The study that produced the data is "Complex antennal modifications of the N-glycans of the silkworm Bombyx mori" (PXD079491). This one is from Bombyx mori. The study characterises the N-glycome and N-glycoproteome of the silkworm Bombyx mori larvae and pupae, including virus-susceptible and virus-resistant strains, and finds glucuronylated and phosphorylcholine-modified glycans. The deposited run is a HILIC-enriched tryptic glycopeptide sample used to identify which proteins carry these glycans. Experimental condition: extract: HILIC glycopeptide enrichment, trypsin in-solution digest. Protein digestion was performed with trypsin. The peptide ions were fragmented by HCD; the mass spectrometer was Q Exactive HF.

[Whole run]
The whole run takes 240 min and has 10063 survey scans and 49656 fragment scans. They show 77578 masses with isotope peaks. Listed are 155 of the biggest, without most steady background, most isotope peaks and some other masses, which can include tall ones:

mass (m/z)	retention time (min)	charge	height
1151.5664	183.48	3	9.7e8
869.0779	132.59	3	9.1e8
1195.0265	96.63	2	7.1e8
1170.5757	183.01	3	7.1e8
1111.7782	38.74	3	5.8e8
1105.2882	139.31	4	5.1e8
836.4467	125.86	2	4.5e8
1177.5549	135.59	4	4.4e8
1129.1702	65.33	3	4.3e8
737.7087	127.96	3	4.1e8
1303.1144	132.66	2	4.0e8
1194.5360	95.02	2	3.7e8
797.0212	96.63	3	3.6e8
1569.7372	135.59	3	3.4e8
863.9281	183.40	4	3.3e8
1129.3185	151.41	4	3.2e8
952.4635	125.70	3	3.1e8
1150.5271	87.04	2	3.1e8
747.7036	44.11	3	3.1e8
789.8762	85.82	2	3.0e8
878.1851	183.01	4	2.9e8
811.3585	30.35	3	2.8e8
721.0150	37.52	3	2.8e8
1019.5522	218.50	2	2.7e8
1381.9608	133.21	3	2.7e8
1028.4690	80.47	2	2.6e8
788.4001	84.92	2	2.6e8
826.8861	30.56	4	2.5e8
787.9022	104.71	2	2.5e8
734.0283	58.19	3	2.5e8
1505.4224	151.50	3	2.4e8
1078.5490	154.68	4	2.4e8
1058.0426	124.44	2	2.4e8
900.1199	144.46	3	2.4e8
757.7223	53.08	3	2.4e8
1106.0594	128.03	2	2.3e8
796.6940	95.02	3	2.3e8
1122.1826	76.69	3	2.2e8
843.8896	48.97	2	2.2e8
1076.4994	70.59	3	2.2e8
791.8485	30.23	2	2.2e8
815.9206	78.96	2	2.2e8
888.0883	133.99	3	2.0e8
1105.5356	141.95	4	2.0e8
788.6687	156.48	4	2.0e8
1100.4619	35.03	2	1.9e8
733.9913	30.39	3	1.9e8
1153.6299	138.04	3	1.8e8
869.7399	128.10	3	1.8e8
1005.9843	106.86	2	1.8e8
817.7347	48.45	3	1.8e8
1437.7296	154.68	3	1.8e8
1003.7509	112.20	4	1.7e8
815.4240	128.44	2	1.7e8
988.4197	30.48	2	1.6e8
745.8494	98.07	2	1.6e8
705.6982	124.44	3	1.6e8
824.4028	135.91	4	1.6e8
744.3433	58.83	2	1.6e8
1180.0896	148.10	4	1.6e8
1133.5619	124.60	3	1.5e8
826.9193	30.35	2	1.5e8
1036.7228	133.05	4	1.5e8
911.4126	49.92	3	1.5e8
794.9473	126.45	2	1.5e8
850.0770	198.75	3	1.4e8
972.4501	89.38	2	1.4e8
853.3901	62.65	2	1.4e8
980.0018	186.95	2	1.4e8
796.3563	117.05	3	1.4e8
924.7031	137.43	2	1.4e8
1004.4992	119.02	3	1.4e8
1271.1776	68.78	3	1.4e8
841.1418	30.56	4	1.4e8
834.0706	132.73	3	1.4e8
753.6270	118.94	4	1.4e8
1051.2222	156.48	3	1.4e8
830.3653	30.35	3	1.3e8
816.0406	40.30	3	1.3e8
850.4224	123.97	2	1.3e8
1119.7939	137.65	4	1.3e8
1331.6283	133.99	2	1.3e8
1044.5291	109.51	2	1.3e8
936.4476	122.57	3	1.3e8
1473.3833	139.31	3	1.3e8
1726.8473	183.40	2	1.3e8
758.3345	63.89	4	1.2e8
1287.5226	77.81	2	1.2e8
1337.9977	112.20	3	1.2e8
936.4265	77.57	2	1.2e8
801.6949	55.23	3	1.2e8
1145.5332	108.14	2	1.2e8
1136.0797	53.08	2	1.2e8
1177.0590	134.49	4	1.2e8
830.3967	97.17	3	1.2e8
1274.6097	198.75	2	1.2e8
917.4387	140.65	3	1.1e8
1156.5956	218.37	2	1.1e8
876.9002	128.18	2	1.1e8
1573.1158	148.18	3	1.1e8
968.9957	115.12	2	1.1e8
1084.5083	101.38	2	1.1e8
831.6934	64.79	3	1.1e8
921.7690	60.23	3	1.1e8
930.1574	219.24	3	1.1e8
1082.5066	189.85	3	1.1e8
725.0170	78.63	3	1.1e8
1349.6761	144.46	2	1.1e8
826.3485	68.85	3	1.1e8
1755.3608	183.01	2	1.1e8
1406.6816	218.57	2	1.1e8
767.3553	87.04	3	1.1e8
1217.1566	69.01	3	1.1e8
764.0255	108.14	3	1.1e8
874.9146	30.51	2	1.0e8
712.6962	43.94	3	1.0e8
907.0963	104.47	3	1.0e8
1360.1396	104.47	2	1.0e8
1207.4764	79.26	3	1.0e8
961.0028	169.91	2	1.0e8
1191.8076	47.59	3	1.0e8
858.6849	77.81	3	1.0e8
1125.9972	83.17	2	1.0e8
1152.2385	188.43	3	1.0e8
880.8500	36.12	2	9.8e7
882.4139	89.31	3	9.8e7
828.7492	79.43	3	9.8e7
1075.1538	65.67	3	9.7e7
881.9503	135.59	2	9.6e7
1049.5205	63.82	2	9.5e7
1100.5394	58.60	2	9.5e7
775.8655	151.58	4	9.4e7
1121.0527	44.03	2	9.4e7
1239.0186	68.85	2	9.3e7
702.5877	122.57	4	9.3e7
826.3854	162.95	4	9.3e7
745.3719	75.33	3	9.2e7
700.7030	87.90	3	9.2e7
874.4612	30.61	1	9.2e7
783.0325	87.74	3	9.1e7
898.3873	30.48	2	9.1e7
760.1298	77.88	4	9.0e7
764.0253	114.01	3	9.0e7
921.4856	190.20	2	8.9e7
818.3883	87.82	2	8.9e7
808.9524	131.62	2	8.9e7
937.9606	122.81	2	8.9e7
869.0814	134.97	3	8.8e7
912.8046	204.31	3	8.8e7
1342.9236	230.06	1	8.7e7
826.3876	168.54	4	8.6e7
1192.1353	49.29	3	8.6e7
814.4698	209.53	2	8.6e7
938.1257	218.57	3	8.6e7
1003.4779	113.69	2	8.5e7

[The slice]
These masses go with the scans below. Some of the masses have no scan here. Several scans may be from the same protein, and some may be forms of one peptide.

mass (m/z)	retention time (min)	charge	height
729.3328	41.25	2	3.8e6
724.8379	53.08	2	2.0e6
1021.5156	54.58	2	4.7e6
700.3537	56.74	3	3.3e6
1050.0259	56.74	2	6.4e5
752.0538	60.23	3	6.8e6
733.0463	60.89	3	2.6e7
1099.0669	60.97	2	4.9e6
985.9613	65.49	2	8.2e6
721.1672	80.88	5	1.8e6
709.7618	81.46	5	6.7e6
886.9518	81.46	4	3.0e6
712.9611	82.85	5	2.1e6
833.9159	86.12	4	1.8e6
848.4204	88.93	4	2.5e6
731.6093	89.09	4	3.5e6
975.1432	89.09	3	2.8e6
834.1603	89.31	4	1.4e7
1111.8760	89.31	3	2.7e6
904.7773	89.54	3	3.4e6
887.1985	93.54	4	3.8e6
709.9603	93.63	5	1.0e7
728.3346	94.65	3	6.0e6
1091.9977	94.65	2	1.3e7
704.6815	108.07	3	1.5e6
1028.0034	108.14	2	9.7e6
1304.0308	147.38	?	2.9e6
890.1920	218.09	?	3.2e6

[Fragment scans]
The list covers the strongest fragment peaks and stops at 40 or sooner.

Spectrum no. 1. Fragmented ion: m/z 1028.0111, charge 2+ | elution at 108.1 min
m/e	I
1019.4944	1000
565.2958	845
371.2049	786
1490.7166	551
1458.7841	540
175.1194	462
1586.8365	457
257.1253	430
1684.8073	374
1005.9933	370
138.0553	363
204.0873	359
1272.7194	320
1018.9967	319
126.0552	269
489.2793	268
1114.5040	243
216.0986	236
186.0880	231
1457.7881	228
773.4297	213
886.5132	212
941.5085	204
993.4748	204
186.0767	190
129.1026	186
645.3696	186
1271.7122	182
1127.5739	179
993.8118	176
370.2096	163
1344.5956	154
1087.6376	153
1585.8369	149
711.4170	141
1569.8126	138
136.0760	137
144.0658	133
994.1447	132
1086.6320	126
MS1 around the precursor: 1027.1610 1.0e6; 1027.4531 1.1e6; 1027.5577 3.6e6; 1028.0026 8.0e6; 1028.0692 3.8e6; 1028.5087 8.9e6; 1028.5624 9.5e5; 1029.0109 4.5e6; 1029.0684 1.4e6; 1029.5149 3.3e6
Best match: RVDNIITEGEFTDTTTSR (prob. 0.90)
From: Titin (A0A8R2R2V0)
Peak assignments: [(1019.4944, "precursor-NH3++"), (565.2958, "y5+"), (371.2049, "b3+"), (1490.7166, "b13+"), (175.1194, "y1+"), (1684.8073, "y15+"), (1018.9967, "precursor-H2O++"), (1114.5040, "y10+"), (941.5085, "b8+"), (1127.5739, "b10+"), (1344.5956, "y12+"), (711.4170, "b6+")]
Looks chimeric with: GQALVQGEGQTVIQGVGTGVR (2+), giving b2+ 186.0880, b3+ 257.1253, b4+ 370.2096, y5+ 489.2793, y7+ 645.3696, y8+ 773.4297, y9+ 886.5132, y11+ 1086.6320, y13+ 1271.7122, y16+ 1585.8369

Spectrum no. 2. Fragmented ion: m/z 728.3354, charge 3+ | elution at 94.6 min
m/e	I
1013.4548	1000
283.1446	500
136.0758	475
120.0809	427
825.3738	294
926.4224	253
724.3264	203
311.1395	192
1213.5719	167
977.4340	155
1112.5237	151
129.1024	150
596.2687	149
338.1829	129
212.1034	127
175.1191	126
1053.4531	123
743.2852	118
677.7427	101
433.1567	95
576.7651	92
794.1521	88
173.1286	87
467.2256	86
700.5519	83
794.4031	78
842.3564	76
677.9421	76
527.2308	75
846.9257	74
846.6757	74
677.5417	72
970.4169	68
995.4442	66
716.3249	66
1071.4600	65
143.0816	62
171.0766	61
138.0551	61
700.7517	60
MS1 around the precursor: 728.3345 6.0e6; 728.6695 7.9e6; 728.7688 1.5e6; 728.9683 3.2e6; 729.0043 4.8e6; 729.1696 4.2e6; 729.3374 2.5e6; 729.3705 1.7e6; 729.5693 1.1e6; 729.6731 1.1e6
Best match: FYSTEDVQTVSTTQEEYR (prob. 0.99)
From: Titin (A0A8R2R2V0)
Peak assignments: [(1013.4548, "y8+"), (283.1446, "a2+"), (136.0758, "imm. Y"), (120.0809, "imm. F"), (825.3738, "y6+"), (926.4224, "y7+"), (724.3264, "y5+"), (311.1395, "b2+"), (1213.5719, "y10+"), (1112.5237, "y9+"), (596.2687, "y4+"), (338.1829, "y2+"), (175.1191, "y1+"), (1053.4531, "b9-H2O+"), (743.2852, "b6+"), (433.1567, "internal STED"), (467.2256, "y3+"), (842.3564, "b7+"), (970.4169, "b8+"), (995.4442, "y8-H2O+"), (1071.4600, "b9+")]

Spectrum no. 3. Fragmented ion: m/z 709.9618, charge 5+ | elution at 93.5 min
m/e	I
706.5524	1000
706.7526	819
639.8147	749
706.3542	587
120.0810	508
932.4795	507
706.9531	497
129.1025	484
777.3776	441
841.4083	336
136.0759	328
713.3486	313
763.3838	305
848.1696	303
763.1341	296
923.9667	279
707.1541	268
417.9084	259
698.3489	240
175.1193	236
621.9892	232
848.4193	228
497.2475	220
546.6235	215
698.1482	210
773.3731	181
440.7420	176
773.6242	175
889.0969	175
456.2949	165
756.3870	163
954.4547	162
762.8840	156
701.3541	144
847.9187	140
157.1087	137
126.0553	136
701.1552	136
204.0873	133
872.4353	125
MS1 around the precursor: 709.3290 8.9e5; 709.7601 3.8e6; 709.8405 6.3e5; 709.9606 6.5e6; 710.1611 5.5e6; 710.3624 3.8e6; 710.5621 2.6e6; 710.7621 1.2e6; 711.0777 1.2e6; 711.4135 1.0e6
Best match: RPQDNLRPEGDFQQPEQEEWRPAERPIAR selected as M+1 (prob. 0.90)
From: Titin (A0A8R2R2V0)
Peak assignments: [(706.5524, "precursor-NH3^5 isotope"), (706.7526, "precursor-NH3^5 2nd isotope"), (639.8147, "b11++"), (706.3542, "precursor-NH3^5"), (120.0810, "imm. F"), (932.4795, "y15++"), (706.9531, "precursor-NH3^5 3rd isotope"), (777.3776, "b13++"), (841.4083, "b14++"), (713.3486, "b12++"), (923.9667, "y15-NH3++"), (417.9084, "y10+++"), (175.1193, "y1+"), (621.9892, "y15+++"), (497.2475, "b4+"), (546.6235, "y13+++"), (440.7420, "b7++"), (889.0969, "y22+++"), (456.2949, "y4+"), (756.3870, "y18+++"), (954.4547, "b16++"), (157.1087, "y1-H2O+")]

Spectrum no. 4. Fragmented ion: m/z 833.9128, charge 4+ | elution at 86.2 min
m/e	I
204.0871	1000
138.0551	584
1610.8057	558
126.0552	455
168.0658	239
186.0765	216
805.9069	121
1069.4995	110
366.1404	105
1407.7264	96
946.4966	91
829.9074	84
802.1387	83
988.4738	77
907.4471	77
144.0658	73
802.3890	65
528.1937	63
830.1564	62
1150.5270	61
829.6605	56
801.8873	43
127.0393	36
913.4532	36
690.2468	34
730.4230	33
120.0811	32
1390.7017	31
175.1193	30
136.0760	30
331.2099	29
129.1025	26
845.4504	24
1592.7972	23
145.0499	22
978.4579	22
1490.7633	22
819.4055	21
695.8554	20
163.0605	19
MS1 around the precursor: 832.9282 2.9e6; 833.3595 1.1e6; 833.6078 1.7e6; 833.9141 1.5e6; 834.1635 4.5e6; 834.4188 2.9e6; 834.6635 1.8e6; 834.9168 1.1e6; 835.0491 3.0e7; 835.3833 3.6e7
Best match: RPQDNLRPEGEFQQPEQEEWRPADRPK (prob. 0.40)
From: Titin (A0A8R2R2V0), if the peptide is right
Peak assignments: [(829.9074, "precursor-NH3++++ isotope"), (830.1564, "precursor-NH3++++ 2nd isotope"), (829.6605, "precursor-NH3++++"), (120.0811, "imm. F"), (129.1025, "y1-H2O+"), (978.4579, "b24+++"), (819.4055, "y13++")]

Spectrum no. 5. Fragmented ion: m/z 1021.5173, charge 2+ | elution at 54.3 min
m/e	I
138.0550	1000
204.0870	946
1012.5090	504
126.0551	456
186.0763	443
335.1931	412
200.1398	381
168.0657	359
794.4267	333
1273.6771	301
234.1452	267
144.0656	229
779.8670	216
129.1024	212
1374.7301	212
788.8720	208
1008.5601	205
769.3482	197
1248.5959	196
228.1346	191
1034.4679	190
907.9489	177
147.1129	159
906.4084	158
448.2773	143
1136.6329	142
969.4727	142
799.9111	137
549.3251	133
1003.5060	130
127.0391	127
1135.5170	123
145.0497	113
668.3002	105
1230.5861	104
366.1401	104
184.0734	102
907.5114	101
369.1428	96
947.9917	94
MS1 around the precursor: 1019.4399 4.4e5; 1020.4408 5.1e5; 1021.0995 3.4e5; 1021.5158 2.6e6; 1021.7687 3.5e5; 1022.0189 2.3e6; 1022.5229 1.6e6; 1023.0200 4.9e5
Best match: NISESHTHQTIGSTTLTSK (prob. 0.99)
From: Titin (A0A8R2R2V0)
Peak assignments: [(1012.5090, "precursor-H2O++"), (335.1931, "y3+"), (200.1398, "a2+"), (794.4267, "y8+"), (1273.6771, "y12+"), (234.1452, "y2+"), (129.1024, "y1-H2O+"), (1374.7301, "y13+"), (788.8720, "b15-H2O++"), (1008.5601, "y10+"), (769.3482, "b7+"), (1248.5959, "b11+"), (228.1346, "b2+"), (1034.4679, "b9+"), (907.9489, "y17++"), (147.1129, "y1+"), (906.4084, "b8+"), (448.2773, "y4+"), (799.9111, "y15++"), (549.3251, "y5+"), (1135.5170, "b10+"), (668.3002, "b6+"), (1230.5861, "b11-H2O+"), (907.5114, "y9+")]

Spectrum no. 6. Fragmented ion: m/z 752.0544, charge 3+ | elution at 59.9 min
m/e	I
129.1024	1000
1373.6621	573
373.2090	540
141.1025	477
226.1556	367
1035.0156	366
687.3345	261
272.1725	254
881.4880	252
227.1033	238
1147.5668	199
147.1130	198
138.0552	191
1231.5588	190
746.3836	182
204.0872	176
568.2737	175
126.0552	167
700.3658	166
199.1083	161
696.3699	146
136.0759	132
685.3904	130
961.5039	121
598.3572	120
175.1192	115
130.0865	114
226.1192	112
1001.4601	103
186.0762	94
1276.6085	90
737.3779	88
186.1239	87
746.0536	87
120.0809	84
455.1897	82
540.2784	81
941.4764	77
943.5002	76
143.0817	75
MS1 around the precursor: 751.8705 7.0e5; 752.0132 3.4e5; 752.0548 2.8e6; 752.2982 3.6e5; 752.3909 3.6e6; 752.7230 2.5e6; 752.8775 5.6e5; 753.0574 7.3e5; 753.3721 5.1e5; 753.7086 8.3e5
Best match: (+57.02)-KPQDNLKPEGEFESPKPEK (prob. 0.65); or KPQDNLK(+57.02)PEGEFESPKPEK (prob. 0.05)
Same sequence; the site is what is uncertain.
From: Titin (A0A8R2R2V0), if the peptide is right
Peak assignments (top candidate): [(129.1024, "y1-H2O+"), (1373.6621, "y12+"), (373.2090, "y3+"), (226.1556, "internal KP"), (1035.0156, "y18++"), (687.3345, "y12++"), (881.4880, "b7+"), (227.1033, "internal PE"), (1147.5668, "y10+"), (147.1130, "y1+"), (746.3836, "precursor-NH3+++"), (568.2737, "internal PQDNL"), (199.1083, "internal PE-CO"), (696.3699, "internal PQDNLK"), (685.3904, "y6+"), (961.5039, "y8+"), (598.3572, "y5+"), (130.0865, "y1-NH3+"), (226.1192, "internal PQ"), (1276.6085, "y11+"), (186.1239, "b1+"), (746.0536, "precursor-H2O+++"), (120.0809, "imm. F"), (455.1897, "internal PQDN"), (941.4764, "b16++")]

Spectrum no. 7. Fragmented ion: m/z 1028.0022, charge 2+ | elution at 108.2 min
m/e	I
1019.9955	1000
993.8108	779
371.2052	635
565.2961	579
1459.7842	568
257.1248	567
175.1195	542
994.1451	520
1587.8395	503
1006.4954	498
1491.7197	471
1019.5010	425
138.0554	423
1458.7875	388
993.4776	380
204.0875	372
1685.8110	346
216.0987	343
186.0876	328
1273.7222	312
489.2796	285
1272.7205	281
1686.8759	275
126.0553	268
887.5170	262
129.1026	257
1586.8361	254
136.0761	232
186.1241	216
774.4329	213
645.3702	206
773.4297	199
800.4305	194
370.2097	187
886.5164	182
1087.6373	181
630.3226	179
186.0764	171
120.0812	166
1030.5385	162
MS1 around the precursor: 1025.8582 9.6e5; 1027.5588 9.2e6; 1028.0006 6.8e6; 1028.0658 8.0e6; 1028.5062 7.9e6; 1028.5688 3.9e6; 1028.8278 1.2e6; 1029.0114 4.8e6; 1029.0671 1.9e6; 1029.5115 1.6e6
The same precursor as scan 1 and at about the same time. The peaks in common include scan 1's b3+, y1+ and y5+.
Best match: RVDNIITEGEFTDTTTSR (prob. 0.60)
From: Titin (A0A8R2R2V0), if the peptide is right
Peak assignments: [(1019.9955, "precursor-NH3++ isotope"), (371.2052, "b3+"), (565.2961, "y5+"), (175.1195, "y1+"), (1019.5010, "precursor-NH3++"), (120.0812, "imm. F")]
Looks chimeric with: GQALVQGEGQTVIQGVGTGVR (2+), giving b2+ 186.0876, b3+ 257.1248, b4+ 370.2097, y5+ 489.2796, y7+ 645.3702, y8+ 773.4297, y9+ 886.5164

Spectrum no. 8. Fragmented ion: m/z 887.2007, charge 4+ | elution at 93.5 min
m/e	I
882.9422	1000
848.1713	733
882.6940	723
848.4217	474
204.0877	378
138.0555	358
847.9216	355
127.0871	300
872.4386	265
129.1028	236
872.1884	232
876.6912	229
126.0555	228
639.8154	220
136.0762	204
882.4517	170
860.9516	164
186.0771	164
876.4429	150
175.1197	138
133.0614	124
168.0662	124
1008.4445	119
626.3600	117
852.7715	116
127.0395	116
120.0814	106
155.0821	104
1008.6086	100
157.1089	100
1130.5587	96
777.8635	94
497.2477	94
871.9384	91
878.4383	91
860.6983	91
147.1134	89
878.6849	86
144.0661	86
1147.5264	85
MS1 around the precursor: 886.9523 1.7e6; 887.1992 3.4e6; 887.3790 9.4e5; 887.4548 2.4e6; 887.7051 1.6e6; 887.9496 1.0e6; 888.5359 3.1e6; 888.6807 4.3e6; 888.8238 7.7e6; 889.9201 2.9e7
Best match: RPQDNLRPEGDFQQPEQEEWRPAERPIAR selected as M+1 (prob. 0.55)
From: Titin (A0A8R2R2V0), if the peptide is right
Peak assignments: [(882.9422, "precursor-NH3++++ isotope"), (848.1713, "y28++++ isotope"), (882.6940, "precursor-NH3++++"), (848.4217, "y28++++ 2nd isotope"), (847.9216, "y28++++"), (639.8154, "b11++"), (175.1197, "y1+"), (626.3600, "y10++"), (120.0814, "imm. F"), (157.1089, "y1-H2O+"), (497.2477, "b4+"), (1147.5264, "b19++")]

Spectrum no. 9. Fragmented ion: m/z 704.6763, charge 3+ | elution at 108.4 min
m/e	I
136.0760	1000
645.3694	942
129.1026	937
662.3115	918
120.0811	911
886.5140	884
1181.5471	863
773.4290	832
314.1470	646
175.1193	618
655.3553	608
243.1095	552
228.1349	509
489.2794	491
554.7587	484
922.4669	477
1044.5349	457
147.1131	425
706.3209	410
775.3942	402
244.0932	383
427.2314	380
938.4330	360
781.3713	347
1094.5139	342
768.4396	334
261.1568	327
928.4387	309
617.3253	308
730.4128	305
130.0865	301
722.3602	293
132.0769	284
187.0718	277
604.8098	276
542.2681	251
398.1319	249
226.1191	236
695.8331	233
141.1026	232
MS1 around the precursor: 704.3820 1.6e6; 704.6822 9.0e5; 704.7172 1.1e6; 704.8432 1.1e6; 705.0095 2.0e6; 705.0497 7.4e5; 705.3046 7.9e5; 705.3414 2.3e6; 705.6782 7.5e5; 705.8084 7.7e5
Best match: (+57.02)-RVDNIITEGEFTDTTTSR (prob. 0.35)
From: Titin (A0A8R2R2V0), if the peptide is right
Peak assignments: [(662.3115, "y6-H2O+"), (120.0811, "imm. F"), (175.1193, "y1+"), (655.3553, "b5+"), (781.3713, "y7+"), (768.4396, "b6+"), (928.4387, "y8+"), (542.2681, "b4+")]

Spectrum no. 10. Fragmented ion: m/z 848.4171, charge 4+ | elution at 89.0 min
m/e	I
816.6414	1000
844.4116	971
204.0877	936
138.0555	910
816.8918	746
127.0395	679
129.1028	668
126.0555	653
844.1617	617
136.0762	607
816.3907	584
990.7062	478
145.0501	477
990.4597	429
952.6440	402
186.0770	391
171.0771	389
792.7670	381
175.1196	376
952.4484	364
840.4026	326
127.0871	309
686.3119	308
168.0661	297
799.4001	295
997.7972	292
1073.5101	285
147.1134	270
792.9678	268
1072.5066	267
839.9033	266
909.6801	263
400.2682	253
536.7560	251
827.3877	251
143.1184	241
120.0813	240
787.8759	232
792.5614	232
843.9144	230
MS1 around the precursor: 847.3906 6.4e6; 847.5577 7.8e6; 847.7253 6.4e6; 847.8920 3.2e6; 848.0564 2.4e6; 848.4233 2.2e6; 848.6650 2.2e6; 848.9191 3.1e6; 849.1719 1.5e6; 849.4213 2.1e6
Best match: unassigned

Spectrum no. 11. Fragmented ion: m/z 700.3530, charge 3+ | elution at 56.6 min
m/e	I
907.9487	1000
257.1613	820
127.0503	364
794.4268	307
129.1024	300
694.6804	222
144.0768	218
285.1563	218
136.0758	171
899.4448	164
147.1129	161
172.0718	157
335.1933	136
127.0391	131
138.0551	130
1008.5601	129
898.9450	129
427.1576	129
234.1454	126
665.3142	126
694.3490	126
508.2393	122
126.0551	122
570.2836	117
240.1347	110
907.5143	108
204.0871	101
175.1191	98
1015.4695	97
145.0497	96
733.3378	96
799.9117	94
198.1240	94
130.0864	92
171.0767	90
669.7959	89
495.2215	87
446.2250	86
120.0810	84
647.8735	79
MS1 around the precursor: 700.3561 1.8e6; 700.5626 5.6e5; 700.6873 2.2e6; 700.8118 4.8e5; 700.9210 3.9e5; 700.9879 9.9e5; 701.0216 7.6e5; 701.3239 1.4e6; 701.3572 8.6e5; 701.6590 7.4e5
Relative to scan 5, this peptide measures about 57.02 Da heavier. Shared peaks include that scan's y1+, y2+, y3+, y8+, y9+, y10+, y15++ and y17++. Moved by the same mass: that scan's b2+ to 285.1563.
Best match: (+57.02)-NISESHTHQTIGSTTLTSK (prob. 0.85)
From: Titin (A0A8R2R2V0)
Peak assignments: [(907.9487, "y17++"), (257.1613, "a2+"), (794.4268, "y8+"), (129.1024, "y1-H2O+"), (694.6804, "precursor-NH3+++"), (144.0768, "a1+"), (285.1563, "b2+"), (899.4448, "y17-H2O++ isotope"), (147.1129, "y1+"), (172.0718, "b1+"), (335.1933, "y3+"), (1008.5601, "y10+"), (898.9450, "y17-H2O++"), (234.1454, "y2+"), (694.3490, "precursor-H2O+++"), (907.5143, "y9+"), (799.9117, "y15++"), (130.0864, "y1-NH3+")]

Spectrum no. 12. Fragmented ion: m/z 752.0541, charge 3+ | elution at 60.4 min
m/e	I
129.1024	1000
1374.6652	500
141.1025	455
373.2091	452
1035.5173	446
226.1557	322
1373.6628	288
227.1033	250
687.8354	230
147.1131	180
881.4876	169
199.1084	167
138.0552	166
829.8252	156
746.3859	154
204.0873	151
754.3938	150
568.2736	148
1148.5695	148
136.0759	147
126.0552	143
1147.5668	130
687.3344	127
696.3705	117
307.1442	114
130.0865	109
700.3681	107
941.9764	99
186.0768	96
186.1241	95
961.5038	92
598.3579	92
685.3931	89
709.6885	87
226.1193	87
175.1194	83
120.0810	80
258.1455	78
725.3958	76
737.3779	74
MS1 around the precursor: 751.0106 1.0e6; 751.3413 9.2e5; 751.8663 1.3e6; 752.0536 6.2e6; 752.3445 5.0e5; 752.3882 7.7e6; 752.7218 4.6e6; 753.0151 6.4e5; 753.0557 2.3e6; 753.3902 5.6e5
Best match: KPQDNLK(+57.02)PEGEFESPKPEK (prob. 0.35)
From: Titin (A0A8R2R2V0), if the peptide is right
Peak assignments: [(129.1024, "y1-H2O+"), (373.2091, "y3+"), (226.1557, "b2+"), (1373.6628, "y12+"), (147.1131, "y1+"), (881.4876, "b7+"), (568.2736, "internal PQDNL"), (1148.5695, "y10+ isotope"), (1147.5668, "y10+"), (687.3344, "y12++"), (696.3705, "b6+"), (130.0865, "y1-NH3+"), (961.5038, "y8+"), (598.3579, "y5+"), (685.3931, "y6+"), (226.1193, "b4-H2O++"), (120.0810, "imm. F"), (258.1455, "y2-H2O+")]

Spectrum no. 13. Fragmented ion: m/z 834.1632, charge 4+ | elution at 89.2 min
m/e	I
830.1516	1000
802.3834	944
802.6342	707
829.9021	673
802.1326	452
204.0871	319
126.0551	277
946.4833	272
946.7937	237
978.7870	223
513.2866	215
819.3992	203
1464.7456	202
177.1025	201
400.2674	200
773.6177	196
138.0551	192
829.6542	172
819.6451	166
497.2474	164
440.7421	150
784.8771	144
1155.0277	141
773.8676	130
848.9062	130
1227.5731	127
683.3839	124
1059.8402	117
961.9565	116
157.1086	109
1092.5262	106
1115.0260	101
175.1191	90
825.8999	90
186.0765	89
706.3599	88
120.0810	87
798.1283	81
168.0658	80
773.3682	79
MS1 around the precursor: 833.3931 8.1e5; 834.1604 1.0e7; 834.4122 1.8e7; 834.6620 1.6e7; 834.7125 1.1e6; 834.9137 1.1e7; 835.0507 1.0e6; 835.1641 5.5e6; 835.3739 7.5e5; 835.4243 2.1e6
Best match: RPQDNLRPEGEFEQPEQEEWRPADRPK (prob. 0.90)
From: Titin (A0A8R2R2V0)
Peak assignments: [(830.1516, "precursor-NH3++++ isotope"), (829.9021, "precursor-NH3++++"), (978.7870, "b24+++"), (513.2866, "y8++"), (819.3992, "y13++"), (400.2674, "y3+"), (829.6542, "precursor-H2O++++"), (497.2474, "b4+"), (440.7421, "b7++"), (784.8771, "b13++"), (1155.0277, "b19++"), (848.9062, "b14++"), (1227.5731, "y20++"), (683.3839, "y6+"), (1059.8402, "y26+++"), (961.9565, "b16++"), (706.3599, "y11++"), (120.0810, "imm. F")]

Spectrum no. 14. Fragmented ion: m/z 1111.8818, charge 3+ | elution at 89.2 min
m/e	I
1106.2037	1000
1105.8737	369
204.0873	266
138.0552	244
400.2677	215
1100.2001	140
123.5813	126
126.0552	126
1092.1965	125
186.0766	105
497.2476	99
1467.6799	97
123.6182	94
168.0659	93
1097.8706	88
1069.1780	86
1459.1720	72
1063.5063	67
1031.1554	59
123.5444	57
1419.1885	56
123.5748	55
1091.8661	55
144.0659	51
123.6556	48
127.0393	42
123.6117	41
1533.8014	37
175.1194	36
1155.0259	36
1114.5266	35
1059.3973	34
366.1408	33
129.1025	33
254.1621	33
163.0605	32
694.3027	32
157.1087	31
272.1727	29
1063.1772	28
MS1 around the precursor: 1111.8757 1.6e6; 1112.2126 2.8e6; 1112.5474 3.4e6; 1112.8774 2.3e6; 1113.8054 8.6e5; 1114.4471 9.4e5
Same neutral mass as scan 13, in a different charge state and at about the same time. Recurring here: scan 13's b4+, b19++ and y3+.
Best match: RPQDNLRPEGEFEQPEQEEWRPADRPK (prob. 0.60)
From: Titin (A0A8R2R2V0), if the peptide is right
Peak assignments: [(1106.2037, "precursor-NH3+++"), (1105.8737, "precursor-H2O+++"), (400.2677, "y3+"), (497.2476, "b4+"), (1467.6799, "b24++"), (1459.1720, "b24-NH3++"), (1419.1885, "y23++"), (1155.0259, "b19++"), (1114.5266, "y18++"), (129.1025, "y1-H2O+"), (254.1621, "b2+")]

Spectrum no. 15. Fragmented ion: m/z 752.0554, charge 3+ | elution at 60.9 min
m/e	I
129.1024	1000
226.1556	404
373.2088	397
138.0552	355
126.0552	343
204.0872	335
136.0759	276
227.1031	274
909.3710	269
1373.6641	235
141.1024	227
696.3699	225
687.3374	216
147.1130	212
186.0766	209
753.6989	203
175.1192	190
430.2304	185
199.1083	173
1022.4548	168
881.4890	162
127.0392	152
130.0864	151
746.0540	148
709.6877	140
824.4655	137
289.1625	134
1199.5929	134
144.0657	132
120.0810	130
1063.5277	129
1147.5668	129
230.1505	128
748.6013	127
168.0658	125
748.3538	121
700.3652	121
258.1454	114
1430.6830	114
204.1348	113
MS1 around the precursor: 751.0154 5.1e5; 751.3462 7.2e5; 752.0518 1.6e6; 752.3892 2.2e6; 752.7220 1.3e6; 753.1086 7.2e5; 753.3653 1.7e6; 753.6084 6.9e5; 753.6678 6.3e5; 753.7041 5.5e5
Best match: KPQDNLK(+57.02)PEGEFESPKPEK (prob. 0.35)
From: Titin (A0A8R2R2V0), if the peptide is right
Peak assignments: [(129.1024, "y1-H2O+"), (226.1556, "b2+"), (373.2088, "y3+"), (1373.6641, "y12+"), (696.3699, "b6+"), (687.3374, "y12++"), (147.1130, "y1+"), (881.4890, "b7+"), (130.0864, "y1-NH3+"), (746.0540, "precursor-H2O+++"), (120.0810, "imm. F"), (1063.5277, "y18++"), (1147.5668, "y10+"), (258.1454, "y2-H2O+")]

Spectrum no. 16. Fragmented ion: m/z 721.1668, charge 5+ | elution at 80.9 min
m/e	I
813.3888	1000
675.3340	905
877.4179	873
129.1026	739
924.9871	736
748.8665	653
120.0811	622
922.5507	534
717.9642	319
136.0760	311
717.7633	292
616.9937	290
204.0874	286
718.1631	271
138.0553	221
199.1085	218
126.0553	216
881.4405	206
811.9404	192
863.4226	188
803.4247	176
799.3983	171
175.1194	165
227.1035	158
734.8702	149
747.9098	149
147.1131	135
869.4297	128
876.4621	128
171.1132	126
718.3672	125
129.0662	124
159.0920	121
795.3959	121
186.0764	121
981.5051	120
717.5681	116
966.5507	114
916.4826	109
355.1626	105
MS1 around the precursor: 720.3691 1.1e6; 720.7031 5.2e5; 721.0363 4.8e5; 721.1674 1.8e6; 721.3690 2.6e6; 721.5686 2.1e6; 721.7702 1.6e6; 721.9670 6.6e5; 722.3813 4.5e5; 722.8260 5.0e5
Best match: unassigned

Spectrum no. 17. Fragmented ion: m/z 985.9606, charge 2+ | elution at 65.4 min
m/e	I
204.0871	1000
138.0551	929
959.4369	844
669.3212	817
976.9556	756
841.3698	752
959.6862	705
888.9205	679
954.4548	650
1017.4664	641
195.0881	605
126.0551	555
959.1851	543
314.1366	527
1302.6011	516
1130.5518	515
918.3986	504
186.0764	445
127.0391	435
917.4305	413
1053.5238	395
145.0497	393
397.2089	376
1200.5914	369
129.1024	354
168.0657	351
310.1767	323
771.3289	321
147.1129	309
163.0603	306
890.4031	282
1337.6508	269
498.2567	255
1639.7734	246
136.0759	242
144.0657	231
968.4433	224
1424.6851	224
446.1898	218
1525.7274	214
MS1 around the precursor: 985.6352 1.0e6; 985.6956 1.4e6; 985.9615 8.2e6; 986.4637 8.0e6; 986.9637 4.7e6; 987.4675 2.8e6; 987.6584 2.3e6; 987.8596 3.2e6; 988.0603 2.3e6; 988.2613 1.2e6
Best match: HGHNTSHFVLGDGNTSYK (prob. 0.99)
From: Titin (A0A8R2R2V0)
Peak assignments: [(669.3212, "y6+"), (976.9556, "precursor-H2O++"), (841.3698, "y8+"), (888.9205, "y16++"), (954.4548, "y9+"), (1017.4664, "b9+"), (195.0881, "b2+"), (314.1366, "b3-H2O+"), (1302.6011, "b12+"), (1130.5518, "b10+"), (918.3986, "b8+"), (917.4305, "y17++"), (1053.5238, "y10+"), (397.2089, "y3+"), (1200.5914, "y11+"), (129.1024, "y1-H2O+"), (310.1767, "y2+"), (771.3289, "b7+"), (147.1129, "y1+"), (890.4031, "a8+"), (1337.6508, "y12+"), (498.2567, "y4+"), (1639.7734, "y15+"), (136.0759, "imm. Y"), (1424.6851, "y13+"), (446.1898, "b4+"), (1525.7274, "y14+")]

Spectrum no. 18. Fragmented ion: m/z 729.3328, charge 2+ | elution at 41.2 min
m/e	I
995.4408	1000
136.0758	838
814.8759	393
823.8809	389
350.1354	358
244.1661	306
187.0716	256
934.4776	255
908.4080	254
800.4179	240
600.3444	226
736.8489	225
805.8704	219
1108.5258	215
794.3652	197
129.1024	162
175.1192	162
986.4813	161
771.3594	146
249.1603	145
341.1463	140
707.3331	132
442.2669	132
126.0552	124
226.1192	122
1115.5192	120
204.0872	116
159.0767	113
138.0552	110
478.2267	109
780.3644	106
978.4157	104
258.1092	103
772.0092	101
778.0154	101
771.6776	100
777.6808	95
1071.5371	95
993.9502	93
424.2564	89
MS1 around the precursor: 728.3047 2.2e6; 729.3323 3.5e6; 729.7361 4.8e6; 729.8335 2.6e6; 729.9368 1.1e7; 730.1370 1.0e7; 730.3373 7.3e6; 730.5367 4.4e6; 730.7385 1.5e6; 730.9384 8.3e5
Best match: GEYISNSTQSTDR (prob. 0.99)
From: Titin (A0A8R2R2V0)
Peak assignments: [(995.4408, "y9+"), (136.0758, "imm. Y"), (350.1354, "b3+"), (187.0716, "b2+"), (908.4080, "y8+"), (1108.5258, "y10+"), (794.3652, "y7+"), (175.1192, "y1+"), (707.3331, "y6+"), (159.0767, "a2+"), (478.2267, "y4+"), (978.4157, "y9-NH3+")]

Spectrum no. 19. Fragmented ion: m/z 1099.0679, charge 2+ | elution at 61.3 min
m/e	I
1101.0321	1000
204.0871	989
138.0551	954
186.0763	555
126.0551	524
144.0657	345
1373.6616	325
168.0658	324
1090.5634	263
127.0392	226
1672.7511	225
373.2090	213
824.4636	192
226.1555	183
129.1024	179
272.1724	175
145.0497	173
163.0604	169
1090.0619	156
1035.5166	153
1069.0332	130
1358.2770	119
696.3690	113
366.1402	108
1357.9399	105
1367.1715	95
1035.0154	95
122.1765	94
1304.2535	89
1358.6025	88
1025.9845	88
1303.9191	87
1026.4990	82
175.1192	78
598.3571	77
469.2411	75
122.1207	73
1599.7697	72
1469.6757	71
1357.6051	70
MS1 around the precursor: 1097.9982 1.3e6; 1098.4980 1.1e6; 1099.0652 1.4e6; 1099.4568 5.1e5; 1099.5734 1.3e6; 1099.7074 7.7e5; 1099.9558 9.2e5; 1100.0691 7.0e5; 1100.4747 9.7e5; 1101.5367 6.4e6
Best match: KPQDNLKPEGEFESPKPEK (prob. 0.90)
From: Titin (A0A8R2R2V0)
Peak assignments: [(1373.6616, "y12+"), (1090.5634, "precursor-H2O++ isotope"), (373.2090, "y3+"), (824.4636, "b7+"), (226.1555, "b2+"), (129.1024, "y1-H2O+"), (1090.0619, "precursor-H2O++"), (1035.5166, "y18++ isotope"), (696.3690, "b6+"), (1035.0154, "y18++"), (1026.4990, "y18-NH3++"), (598.3571, "y5+"), (469.2411, "b4+"), (1599.7697, "b14+")]

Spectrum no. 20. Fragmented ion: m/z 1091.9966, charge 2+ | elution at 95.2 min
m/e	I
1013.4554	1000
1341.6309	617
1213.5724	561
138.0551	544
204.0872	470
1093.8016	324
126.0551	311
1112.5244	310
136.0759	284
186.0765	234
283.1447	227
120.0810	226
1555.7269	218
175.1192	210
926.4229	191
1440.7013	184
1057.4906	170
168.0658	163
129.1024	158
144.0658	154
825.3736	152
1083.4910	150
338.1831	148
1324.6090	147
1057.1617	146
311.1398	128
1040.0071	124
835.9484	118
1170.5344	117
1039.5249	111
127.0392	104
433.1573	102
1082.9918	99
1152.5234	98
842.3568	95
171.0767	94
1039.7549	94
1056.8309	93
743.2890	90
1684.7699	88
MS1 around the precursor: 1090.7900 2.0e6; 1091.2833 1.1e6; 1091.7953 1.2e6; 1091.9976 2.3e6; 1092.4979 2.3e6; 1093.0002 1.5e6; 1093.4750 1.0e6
The same neutral mass as scan 2, at another charge. Shared peaks include scan 2's b7+, y1+, y2+, y6+, y7+, y8+, y9+ and y10+.
Best match: FYSTEDVQTVSTTQEEYR (prob. 0.99)
From: Titin (A0A8R2R2V0)
Peak assignments: [(1013.4554, "y8+"), (1341.6309, "y11+"), (1213.5724, "y10+"), (1112.5244, "y9+"), (136.0759, "imm. Y"), (283.1447, "a2+"), (120.0810, "imm. F"), (1555.7269, "y13+"), (175.1192, "y1+"), (926.4229, "y7+"), (1440.7013, "y12+"), (825.3736, "y6+"), (1083.4910, "precursor-NH3++"), (338.1831, "y2+"), (1324.6090, "y11-NH3+"), (311.1398, "b2+"), (1170.5344, "b10+"), (433.1573, "internal STED"), (1082.9918, "precursor-H2O++"), (1152.5234, "b10-H2O+"), (842.3568, "b7+"), (743.2890, "b6+"), (1684.7699, "y14+")]

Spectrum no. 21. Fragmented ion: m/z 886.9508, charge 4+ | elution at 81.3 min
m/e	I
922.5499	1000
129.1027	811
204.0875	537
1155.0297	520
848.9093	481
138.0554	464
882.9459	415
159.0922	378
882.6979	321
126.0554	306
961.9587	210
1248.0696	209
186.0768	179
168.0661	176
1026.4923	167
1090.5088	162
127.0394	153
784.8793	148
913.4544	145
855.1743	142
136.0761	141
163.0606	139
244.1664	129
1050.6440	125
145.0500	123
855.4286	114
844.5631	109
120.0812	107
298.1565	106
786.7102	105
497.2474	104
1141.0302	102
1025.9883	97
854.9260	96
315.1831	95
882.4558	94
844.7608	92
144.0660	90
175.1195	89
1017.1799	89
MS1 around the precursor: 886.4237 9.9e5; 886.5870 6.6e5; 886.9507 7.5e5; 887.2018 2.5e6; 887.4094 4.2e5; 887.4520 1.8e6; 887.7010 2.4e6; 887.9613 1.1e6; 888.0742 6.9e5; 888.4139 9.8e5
Best match: RPQDNLRPEGEFEQPEQEEWKPAERPKPK (prob. 0.90)
From: Titin (A0A8R2R2V0)
Peak assignments: [(922.5499, "y8+"), (129.1027, "y1-H2O+"), (1155.0297, "b19++"), (848.9093, "b14++"), (882.9459, "precursor-NH3++++ isotope"), (159.0922, "imm. W"), (882.6979, "precursor-NH3++++"), (961.9587, "b16++"), (1248.0696, "b20++"), (1026.4923, "b17++ isotope"), (1090.5088, "b18++"), (784.8793, "b13++"), (244.1664, "y2+"), (1050.6440, "y9+"), (120.0812, "imm. F"), (497.2474, "b4+"), (1025.9883, "b17++"), (315.1831, "internal WK")]

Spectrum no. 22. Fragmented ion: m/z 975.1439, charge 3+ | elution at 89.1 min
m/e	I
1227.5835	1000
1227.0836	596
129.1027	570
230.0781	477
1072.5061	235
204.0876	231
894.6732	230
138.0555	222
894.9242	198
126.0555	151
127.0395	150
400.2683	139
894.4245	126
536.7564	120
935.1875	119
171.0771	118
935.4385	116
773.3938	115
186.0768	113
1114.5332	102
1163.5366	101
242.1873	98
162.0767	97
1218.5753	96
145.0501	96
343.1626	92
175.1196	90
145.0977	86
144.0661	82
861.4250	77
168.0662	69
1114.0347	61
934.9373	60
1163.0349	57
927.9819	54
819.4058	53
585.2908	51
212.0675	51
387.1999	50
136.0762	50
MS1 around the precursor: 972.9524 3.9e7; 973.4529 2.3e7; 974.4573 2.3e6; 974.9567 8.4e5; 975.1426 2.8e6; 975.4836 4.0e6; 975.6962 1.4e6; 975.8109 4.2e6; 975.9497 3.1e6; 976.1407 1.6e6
Best match: DNLKPEGEFQQPEQEEWRPADRPK (prob. 0.90)
From: Titin (A0A8R2R2V0)
Peak assignments: [(1227.5835, "y20++ isotope"), (1227.0836, "y20++"), (129.1027, "y1-H2O+"), (230.0781, "b2+"), (400.2683, "y3+"), (1114.5332, "y18++ isotope"), (1218.5753, "y20-NH3++"), (343.1626, "b3+"), (1114.0347, "y18++"), (819.4058, "y13++"), (212.0675, "b2-H2O+")]

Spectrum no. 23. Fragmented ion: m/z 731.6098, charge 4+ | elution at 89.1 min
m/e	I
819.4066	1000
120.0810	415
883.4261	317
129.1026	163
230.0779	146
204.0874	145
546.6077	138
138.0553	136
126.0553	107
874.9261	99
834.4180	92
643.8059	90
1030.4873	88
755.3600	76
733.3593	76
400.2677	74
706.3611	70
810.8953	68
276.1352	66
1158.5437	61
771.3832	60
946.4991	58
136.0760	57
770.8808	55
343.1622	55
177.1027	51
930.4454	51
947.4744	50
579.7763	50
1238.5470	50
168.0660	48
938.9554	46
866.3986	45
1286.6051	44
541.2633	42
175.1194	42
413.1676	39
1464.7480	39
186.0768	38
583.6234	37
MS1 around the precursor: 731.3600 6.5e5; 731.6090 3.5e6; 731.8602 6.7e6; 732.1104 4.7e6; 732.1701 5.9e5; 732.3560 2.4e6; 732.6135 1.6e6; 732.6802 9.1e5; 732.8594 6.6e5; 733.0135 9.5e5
Same neutral mass as scan 22, in a different charge state and at about the same time. Recurring here: scan 22's b2+, b3+, y3+ and y13++.
Best match: DNLKPEGEFQQPEQEEWRPADRPK (prob. 0.90)
From: Titin (A0A8R2R2V0)
Peak assignments: [(819.4066, "y13++"), (120.0810, "imm. F"), (883.4261, "b8+"), (129.1026, "y1-H2O+"), (230.0779, "b2+"), (546.6077, "y13+++"), (874.9261, "y14-NH3++"), (643.8059, "b11++"), (1030.4873, "b9+"), (400.2677, "y3+"), (706.3611, "y11++"), (810.8953, "y13-NH3++"), (276.1352, "internal FQ"), (1158.5437, "b10+"), (771.3832, "y12++ isotope"), (770.8808, "y12++"), (343.1622, "b3+"), (947.4744, "y15++"), (579.7763, "b10++"), (938.9554, "y15-NH3++"), (866.3986, "b8-NH3+"), (1286.6051, "b11+"), (413.1676, "internal PEGE")]

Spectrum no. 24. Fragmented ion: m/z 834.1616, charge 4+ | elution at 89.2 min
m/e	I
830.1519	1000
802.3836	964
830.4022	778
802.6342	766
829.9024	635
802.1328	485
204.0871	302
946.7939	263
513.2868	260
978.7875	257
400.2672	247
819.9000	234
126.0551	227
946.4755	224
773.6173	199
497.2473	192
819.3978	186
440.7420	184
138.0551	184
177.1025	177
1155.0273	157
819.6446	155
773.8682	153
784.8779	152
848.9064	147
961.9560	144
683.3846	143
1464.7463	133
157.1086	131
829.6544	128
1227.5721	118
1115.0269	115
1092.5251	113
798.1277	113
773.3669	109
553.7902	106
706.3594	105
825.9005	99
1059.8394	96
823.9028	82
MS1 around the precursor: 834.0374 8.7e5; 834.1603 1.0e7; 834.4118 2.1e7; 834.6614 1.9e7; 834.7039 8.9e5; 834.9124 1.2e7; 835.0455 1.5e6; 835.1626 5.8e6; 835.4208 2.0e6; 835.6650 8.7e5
The same precursor as scan 13 and at about the same time. Recurring here: that scan's b19++, b24+++, y3+, y6+, y8++, y11++, y20++ and y26+++.
Best match: RPQDNLRPEGEFEQPEQEEWRPADRPK (prob. 0.90)
From: Titin (A0A8R2R2V0)
Peak assignments: [(830.1519, "precursor-NH3++++ isotope"), (830.4022, "precursor-NH3++++ 2nd isotope"), (829.9024, "precursor-NH3++++"), (513.2868, "y8++"), (978.7875, "b24+++"), (400.2672, "y3+"), (497.2473, "b4+"), (440.7420, "b7++"), (1155.0273, "b19++"), (784.8779, "b13++"), (848.9064, "b14++"), (961.9560, "b16++"), (683.3846, "y6+"), (829.6544, "precursor-H2O++++"), (1227.5721, "y20++"), (553.7902, "b9++"), (706.3594, "y11++"), (1059.8394, "y26+++")]

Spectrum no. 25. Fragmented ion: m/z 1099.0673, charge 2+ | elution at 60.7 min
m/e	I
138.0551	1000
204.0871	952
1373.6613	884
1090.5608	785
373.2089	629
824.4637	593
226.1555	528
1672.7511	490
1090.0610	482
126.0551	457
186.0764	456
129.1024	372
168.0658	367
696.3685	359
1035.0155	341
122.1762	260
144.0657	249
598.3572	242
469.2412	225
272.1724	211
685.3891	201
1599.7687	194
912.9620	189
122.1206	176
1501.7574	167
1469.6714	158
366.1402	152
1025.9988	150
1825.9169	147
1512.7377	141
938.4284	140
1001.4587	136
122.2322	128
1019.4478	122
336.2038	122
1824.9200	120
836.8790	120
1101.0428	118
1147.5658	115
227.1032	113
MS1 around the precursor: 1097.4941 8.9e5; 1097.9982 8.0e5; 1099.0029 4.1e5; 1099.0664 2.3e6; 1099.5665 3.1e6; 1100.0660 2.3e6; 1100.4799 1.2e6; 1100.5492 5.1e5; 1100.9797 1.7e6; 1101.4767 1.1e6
The same precursor as scan 19. The peaks in common include scan 19's b4+, b6+, b7+, b14+, y3+, y5+, y12+ and y18++.
Best match: KPQDNLKPEGEFESPKPEK (prob. 0.99)
From: Titin (A0A8R2R2V0)
Peak assignments: [(1373.6613, "y12+"), (1090.5608, "precursor-H2O++ isotope"), (373.2089, "y3+"), (824.4637, "b7+"), (226.1555, "b2+"), (1090.0610, "precursor-H2O++"), (129.1024, "y1-H2O+"), (696.3685, "b6+"), (1035.0155, "y18++"), (598.3572, "y5+"), (469.2412, "b4+"), (685.3891, "y6+"), (1599.7687, "b14+"), (912.9620, "b16++"), (1501.7574, "y13+"), (1825.9169, "y16-H2O+"), (1512.7377, "b13+"), (336.2038, "b3-H2O+"), (1824.9200, "b16+"), (1147.5658, "y10+"), (227.1032, "internal PE")]

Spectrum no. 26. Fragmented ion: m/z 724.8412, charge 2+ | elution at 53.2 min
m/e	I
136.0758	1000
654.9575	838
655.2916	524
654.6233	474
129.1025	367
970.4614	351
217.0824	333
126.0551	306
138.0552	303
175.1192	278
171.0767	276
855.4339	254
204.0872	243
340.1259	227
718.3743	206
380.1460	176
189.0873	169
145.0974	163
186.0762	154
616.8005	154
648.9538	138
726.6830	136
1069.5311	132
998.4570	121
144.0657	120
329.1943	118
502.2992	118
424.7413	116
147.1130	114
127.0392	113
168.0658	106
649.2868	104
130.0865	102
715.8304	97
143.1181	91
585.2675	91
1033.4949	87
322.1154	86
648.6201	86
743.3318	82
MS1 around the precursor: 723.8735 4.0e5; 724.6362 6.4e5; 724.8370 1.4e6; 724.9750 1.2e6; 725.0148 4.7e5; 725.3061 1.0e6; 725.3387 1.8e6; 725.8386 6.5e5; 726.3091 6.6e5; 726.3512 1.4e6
Best match: SEYVDHTDVVER (prob. 0.99)
From: Titin (A0A8R2R2V0)
Peak assignments: [(136.0758, "imm. Y"), (970.4614, "y8+"), (217.0824, "b2+"), (175.1192, "y1+"), (855.4339, "y7+"), (718.3743, "y6+"), (380.1460, "b3+"), (189.0873, "a2+"), (616.8005, "y10++"), (1069.5311, "y9+"), (502.2992, "y4+"), (715.8304, "precursor-H2O++")]

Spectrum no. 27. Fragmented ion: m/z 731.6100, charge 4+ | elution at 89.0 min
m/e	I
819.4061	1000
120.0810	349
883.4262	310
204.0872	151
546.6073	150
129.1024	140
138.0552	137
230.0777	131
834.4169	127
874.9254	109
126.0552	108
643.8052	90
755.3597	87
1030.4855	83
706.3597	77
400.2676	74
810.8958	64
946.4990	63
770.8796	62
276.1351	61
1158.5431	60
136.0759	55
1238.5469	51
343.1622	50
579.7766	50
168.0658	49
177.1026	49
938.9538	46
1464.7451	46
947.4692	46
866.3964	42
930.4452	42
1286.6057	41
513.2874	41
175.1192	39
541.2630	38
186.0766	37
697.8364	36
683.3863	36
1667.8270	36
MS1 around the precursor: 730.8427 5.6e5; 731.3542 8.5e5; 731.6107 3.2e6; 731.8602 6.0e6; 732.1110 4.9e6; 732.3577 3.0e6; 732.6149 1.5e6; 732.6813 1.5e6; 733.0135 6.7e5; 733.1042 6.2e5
Same precursor as scan 23 and at about the same time. Shared peaks include scan 23's b11+, b11++, y3+, y11++, y12++, y13++, y13+++ and y15++.
Best match: DNLKPEGEFQQPEQEEWRPADRPK (prob. 0.90)
From: Titin (A0A8R2R2V0)
Peak assignments: [(819.4061, "y13++"), (120.0810, "imm. F"), (883.4262, "b8+"), (546.6073, "y13+++"), (129.1024, "y1-H2O+"), (230.0777, "b2+"), (874.9254, "y14-NH3++"), (643.8052, "b11++"), (1030.4855, "b9+"), (706.3597, "y11++"), (400.2676, "y3+"), (810.8958, "y13-NH3++"), (770.8796, "y12++"), (276.1351, "internal FQ"), (1158.5431, "b10+"), (343.1622, "b3+"), (579.7766, "b10++"), (938.9538, "y15-NH3++"), (947.4692, "y15++"), (866.3964, "b8-NH3+"), (1286.6057, "b11+"), (513.2874, "y8++"), (683.3863, "y6+")]

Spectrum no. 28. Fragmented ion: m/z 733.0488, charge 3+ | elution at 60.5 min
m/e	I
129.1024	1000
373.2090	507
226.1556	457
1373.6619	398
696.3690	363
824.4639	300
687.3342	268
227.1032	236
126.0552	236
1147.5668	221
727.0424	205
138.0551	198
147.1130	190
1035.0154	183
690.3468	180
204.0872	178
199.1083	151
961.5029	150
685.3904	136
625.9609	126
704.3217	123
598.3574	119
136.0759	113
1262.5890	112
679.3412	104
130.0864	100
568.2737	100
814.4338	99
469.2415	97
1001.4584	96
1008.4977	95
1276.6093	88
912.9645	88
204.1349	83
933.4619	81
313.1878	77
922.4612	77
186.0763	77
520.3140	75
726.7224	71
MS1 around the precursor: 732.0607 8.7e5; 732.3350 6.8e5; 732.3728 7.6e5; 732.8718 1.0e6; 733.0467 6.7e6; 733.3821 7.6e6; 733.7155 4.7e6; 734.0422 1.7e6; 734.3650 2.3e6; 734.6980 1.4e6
Same neutral mass as scan 19, at another charge. Recurring here: scan 19's b2+, b4+, b6+, b7+, y3+, y5+, y12+ and y18++.
Best match: KPQDNLKPEGEFESPKPEK (prob. 0.99)
From: Titin (A0A8R2R2V0)
Peak assignments: [(129.1024, "y1-H2O+"), (373.2090, "y3+"), (226.1556, "b2+"), (1373.6619, "y12+"), (696.3690, "b6+"), (824.4639, "b7+"), (687.3342, "y12++"), (227.1032, "internal PE"), (1147.5668, "y10+"), (727.0424, "precursor-H2O+++"), (147.1130, "y1+"), (1035.0154, "y18++"), (690.3468, "y18+++"), (199.1083, "internal PE-CO"), (961.5029, "y8+"), (685.3904, "y6+"), (598.3574, "y5+"), (679.3412, "b6-NH3+"), (130.0864, "y1-NH3+"), (568.2737, "internal PQDNL"), (814.4338, "y7+"), (469.2415, "b4+"), (1276.6093, "y11+"), (912.9645, "b16++"), (313.1878, "internal SPK"), (922.4612, "y16++")]

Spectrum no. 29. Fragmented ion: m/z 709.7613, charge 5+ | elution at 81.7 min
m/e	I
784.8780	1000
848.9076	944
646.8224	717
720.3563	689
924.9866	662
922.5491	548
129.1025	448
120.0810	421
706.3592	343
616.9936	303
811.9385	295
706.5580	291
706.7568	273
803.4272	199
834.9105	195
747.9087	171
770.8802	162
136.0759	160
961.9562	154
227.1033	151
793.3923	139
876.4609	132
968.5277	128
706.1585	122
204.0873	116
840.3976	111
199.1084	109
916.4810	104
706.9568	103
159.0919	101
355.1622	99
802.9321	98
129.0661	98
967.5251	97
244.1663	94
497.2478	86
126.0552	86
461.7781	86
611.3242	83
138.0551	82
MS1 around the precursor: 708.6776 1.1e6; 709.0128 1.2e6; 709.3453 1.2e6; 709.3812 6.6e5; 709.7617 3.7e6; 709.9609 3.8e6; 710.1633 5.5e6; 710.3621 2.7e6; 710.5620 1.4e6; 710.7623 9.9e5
Same neutral mass as scan 21, at another charge and at about the same time. Shared peaks include that scan's b4+, b13++, b14++, b16++, y2+ and y8+.
Best match: RPQDNLRPEGEFEQPEQEEWKPAERPKPK (prob. 0.90)
From: Titin (A0A8R2R2V0)
Peak assignments: [(784.8780, "b13++"), (848.9076, "b14++"), (646.8224, "b11++"), (720.3563, "b12++"), (924.9866, "y15++"), (922.5491, "y8+"), (129.1025, "y1-H2O+"), (120.0810, "imm. F"), (706.3592, "precursor-NH3^5"), (616.9936, "y15+++"), (811.9385, "y13++"), (706.5580, "precursor-NH3^5 isotope"), (706.7568, "precursor-NH3^5 2nd isotope"), (803.4272, "y13-NH3++"), (747.9087, "y12++"), (961.9562, "b16++"), (227.1033, "internal PE"), (876.4609, "y14++"), (706.1585, "precursor-H2O^5"), (840.3976, "b14-NH3++"), (199.1084, "internal PE-CO"), (916.4810, "y15-NH3++"), (706.9568, "precursor-NH3^5 3rd isotope"), (159.0919, "imm. W"), (355.1622, "internal EQP"), (802.9321, "y13-H2O++"), (244.1663, "y2+"), (497.2478, "b4+"), (461.7781, "y8++")]

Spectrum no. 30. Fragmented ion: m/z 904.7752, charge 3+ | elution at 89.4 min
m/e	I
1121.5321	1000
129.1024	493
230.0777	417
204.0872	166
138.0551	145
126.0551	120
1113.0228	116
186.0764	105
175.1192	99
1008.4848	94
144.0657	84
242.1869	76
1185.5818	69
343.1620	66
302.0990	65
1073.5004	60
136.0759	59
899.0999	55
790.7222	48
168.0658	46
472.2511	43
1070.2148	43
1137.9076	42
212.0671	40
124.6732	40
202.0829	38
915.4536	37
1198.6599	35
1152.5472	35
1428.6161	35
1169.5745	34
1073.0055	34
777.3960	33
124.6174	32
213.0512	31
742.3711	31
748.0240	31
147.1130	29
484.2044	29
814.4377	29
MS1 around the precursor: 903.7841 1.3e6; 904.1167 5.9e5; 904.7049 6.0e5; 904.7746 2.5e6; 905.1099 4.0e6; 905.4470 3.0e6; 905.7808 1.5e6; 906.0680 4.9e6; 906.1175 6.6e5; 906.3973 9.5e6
Best match: DNLKPEGEFEQQKPEEWRPAER (prob. 0.99)
From: Titin (A0A8R2R2V0)
Peak assignments: [(1121.5321, "y18++"), (230.0777, "b2+"), (1113.0228, "y18-NH3++"), (175.1192, "y1+"), (1008.4848, "y16++"), (242.1869, "internal LK"), (1185.5818, "y19++"), (343.1620, "b3+"), (1073.5004, "y17++ isotope"), (899.0999, "precursor-NH3+++"), (790.7222, "y19+++"), (472.2511, "y4+"), (212.0671, "b2-H2O+"), (202.0829, "a2+"), (915.4536, "y14++"), (1152.5472, "y9-NH3+"), (1169.5745, "y9+"), (1073.0055, "y17++"), (777.3960, "y12++"), (213.0512, "b2-NH3+"), (814.4377, "y6+")]

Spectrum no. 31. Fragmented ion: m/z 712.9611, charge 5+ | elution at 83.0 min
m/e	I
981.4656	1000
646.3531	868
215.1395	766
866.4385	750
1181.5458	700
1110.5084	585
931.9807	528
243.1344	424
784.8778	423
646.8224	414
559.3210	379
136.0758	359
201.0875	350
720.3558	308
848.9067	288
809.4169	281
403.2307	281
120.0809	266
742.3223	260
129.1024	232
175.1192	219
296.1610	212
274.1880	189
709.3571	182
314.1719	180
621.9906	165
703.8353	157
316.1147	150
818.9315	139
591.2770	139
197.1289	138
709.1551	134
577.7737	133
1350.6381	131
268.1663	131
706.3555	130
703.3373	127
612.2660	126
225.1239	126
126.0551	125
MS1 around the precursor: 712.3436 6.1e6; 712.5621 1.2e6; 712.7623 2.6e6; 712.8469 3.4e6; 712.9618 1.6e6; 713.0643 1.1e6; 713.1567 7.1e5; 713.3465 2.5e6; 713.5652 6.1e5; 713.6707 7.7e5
Best match: RPQDNLRPEGEFEQPEQEEWRPADRPKPK selected as M+2 (prob. 0.60)
From: Titin (A0A8R2R2V0), if the peptide is right
Peak assignments: [(931.9807, "y15++"), (784.8778, "b13++"), (646.8224, "b11++"), (720.3558, "b12++"), (848.9067, "b14++"), (120.0809, "imm. F"), (129.1024, "y1-H2O+"), (709.3571, "precursor-NH3^5 isotope"), (316.1147, "internal EGE"), (818.9315, "y13++"), (709.1551, "precursor-NH3^5")]

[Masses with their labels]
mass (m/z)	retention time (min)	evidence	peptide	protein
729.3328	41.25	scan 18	GEYISNSTQSTDR	Titin (A0A8R2R2V0)
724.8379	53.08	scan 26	SEYVDHTDVVER	Titin (A0A8R2R2V0)
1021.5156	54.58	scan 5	NISESHTHQTIGSTTLTSK	Titin (A0A8R2R2V0)
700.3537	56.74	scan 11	(+57.02)-NISESHTHQTIGSTTLTSK	Titin (A0A8R2R2V0)
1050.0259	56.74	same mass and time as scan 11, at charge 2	(+57.02)-NISESHTHQTIGSTTLTSK	Titin (A0A8R2R2V0)
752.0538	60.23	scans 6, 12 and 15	(+57.02)-KPQDNLKPEGEFESPKPEK (uncertain)	Titin (A0A8R2R2V0), if the peptide is right
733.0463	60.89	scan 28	KPQDNLKPEGEFESPKPEK	Titin (A0A8R2R2V0)
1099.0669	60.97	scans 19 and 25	KPQDNLKPEGEFESPKPEK	Titin (A0A8R2R2V0)
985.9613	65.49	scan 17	HGHNTSHFVLGDGNTSYK	Titin (A0A8R2R2V0)
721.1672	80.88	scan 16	unknown	-
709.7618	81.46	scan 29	RPQDNLRPEGEFEQPEQEEWKPAERPKPK	Titin (A0A8R2R2V0)
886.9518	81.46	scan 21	RPQDNLRPEGEFEQPEQEEWKPAERPKPK	Titin (A0A8R2R2V0)
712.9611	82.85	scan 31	RPQDNLRPEGEFEQPEQEEWRPADRPKPK selected as M+2 (uncertain)	Titin (A0A8R2R2V0), if the peptide is right
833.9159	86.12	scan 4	RPQDNLRPEGEFQQPEQEEWRPADRPK (only a guess)	Titin (A0A8R2R2V0), if the peptide is right
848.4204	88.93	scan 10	unknown	-
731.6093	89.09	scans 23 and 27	DNLKPEGEFQQPEQEEWRPADRPK	Titin (A0A8R2R2V0)
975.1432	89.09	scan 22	DNLKPEGEFQQPEQEEWRPADRPK	Titin (A0A8R2R2V0)
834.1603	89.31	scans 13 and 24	RPQDNLRPEGEFEQPEQEEWRPADRPK	Titin (A0A8R2R2V0)
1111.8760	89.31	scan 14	RPQDNLRPEGEFEQPEQEEWRPADRPK (uncertain)	Titin (A0A8R2R2V0), if the peptide is right
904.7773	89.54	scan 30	DNLKPEGEFEQQKPEEWRPAER	Titin (A0A8R2R2V0)
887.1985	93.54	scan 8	RPQDNLRPEGDFQQPEQEEWRPAERPIAR selected as M+1 (uncertain)	Titin (A0A8R2R2V0), if the peptide is right
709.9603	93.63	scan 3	RPQDNLRPEGDFQQPEQEEWRPAERPIAR selected as M+1	Titin (A0A8R2R2V0)
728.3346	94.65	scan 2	FYSTEDVQTVSTTQEEYR	Titin (A0A8R2R2V0)
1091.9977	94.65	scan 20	FYSTEDVQTVSTTQEEYR	Titin (A0A8R2R2V0)
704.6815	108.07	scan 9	(+57.02)-RVDNIITEGEFTDTTTSR (only a guess)	Titin (A0A8R2R2V0), if the peptide is right
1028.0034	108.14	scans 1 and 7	RVDNIITEGEFTDTTTSR	Titin (A0A8R2R2V0)
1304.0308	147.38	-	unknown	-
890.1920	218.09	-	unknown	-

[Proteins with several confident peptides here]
- Scans 1, 2, 3, 5, 11, 13, 17, 18, 19, 20, 21, 22, 23, 24, 25, 26, 27, 28, 29 and 30: 12 peptides of Titin (A0A8R2R2V0). These scans cover residues 1385-1413, 1535-1552, 1586-1597, 1648-1665, 1823-1849, 1939-1967, 2058-2081, 2232-2253, 2374-2392, 3782-3800, 4005-4017 and 4110-4127 of its 4171 residues. Scans 4, 6, 7, 8, 9, 12, 14, 15 and 31 may belong here too.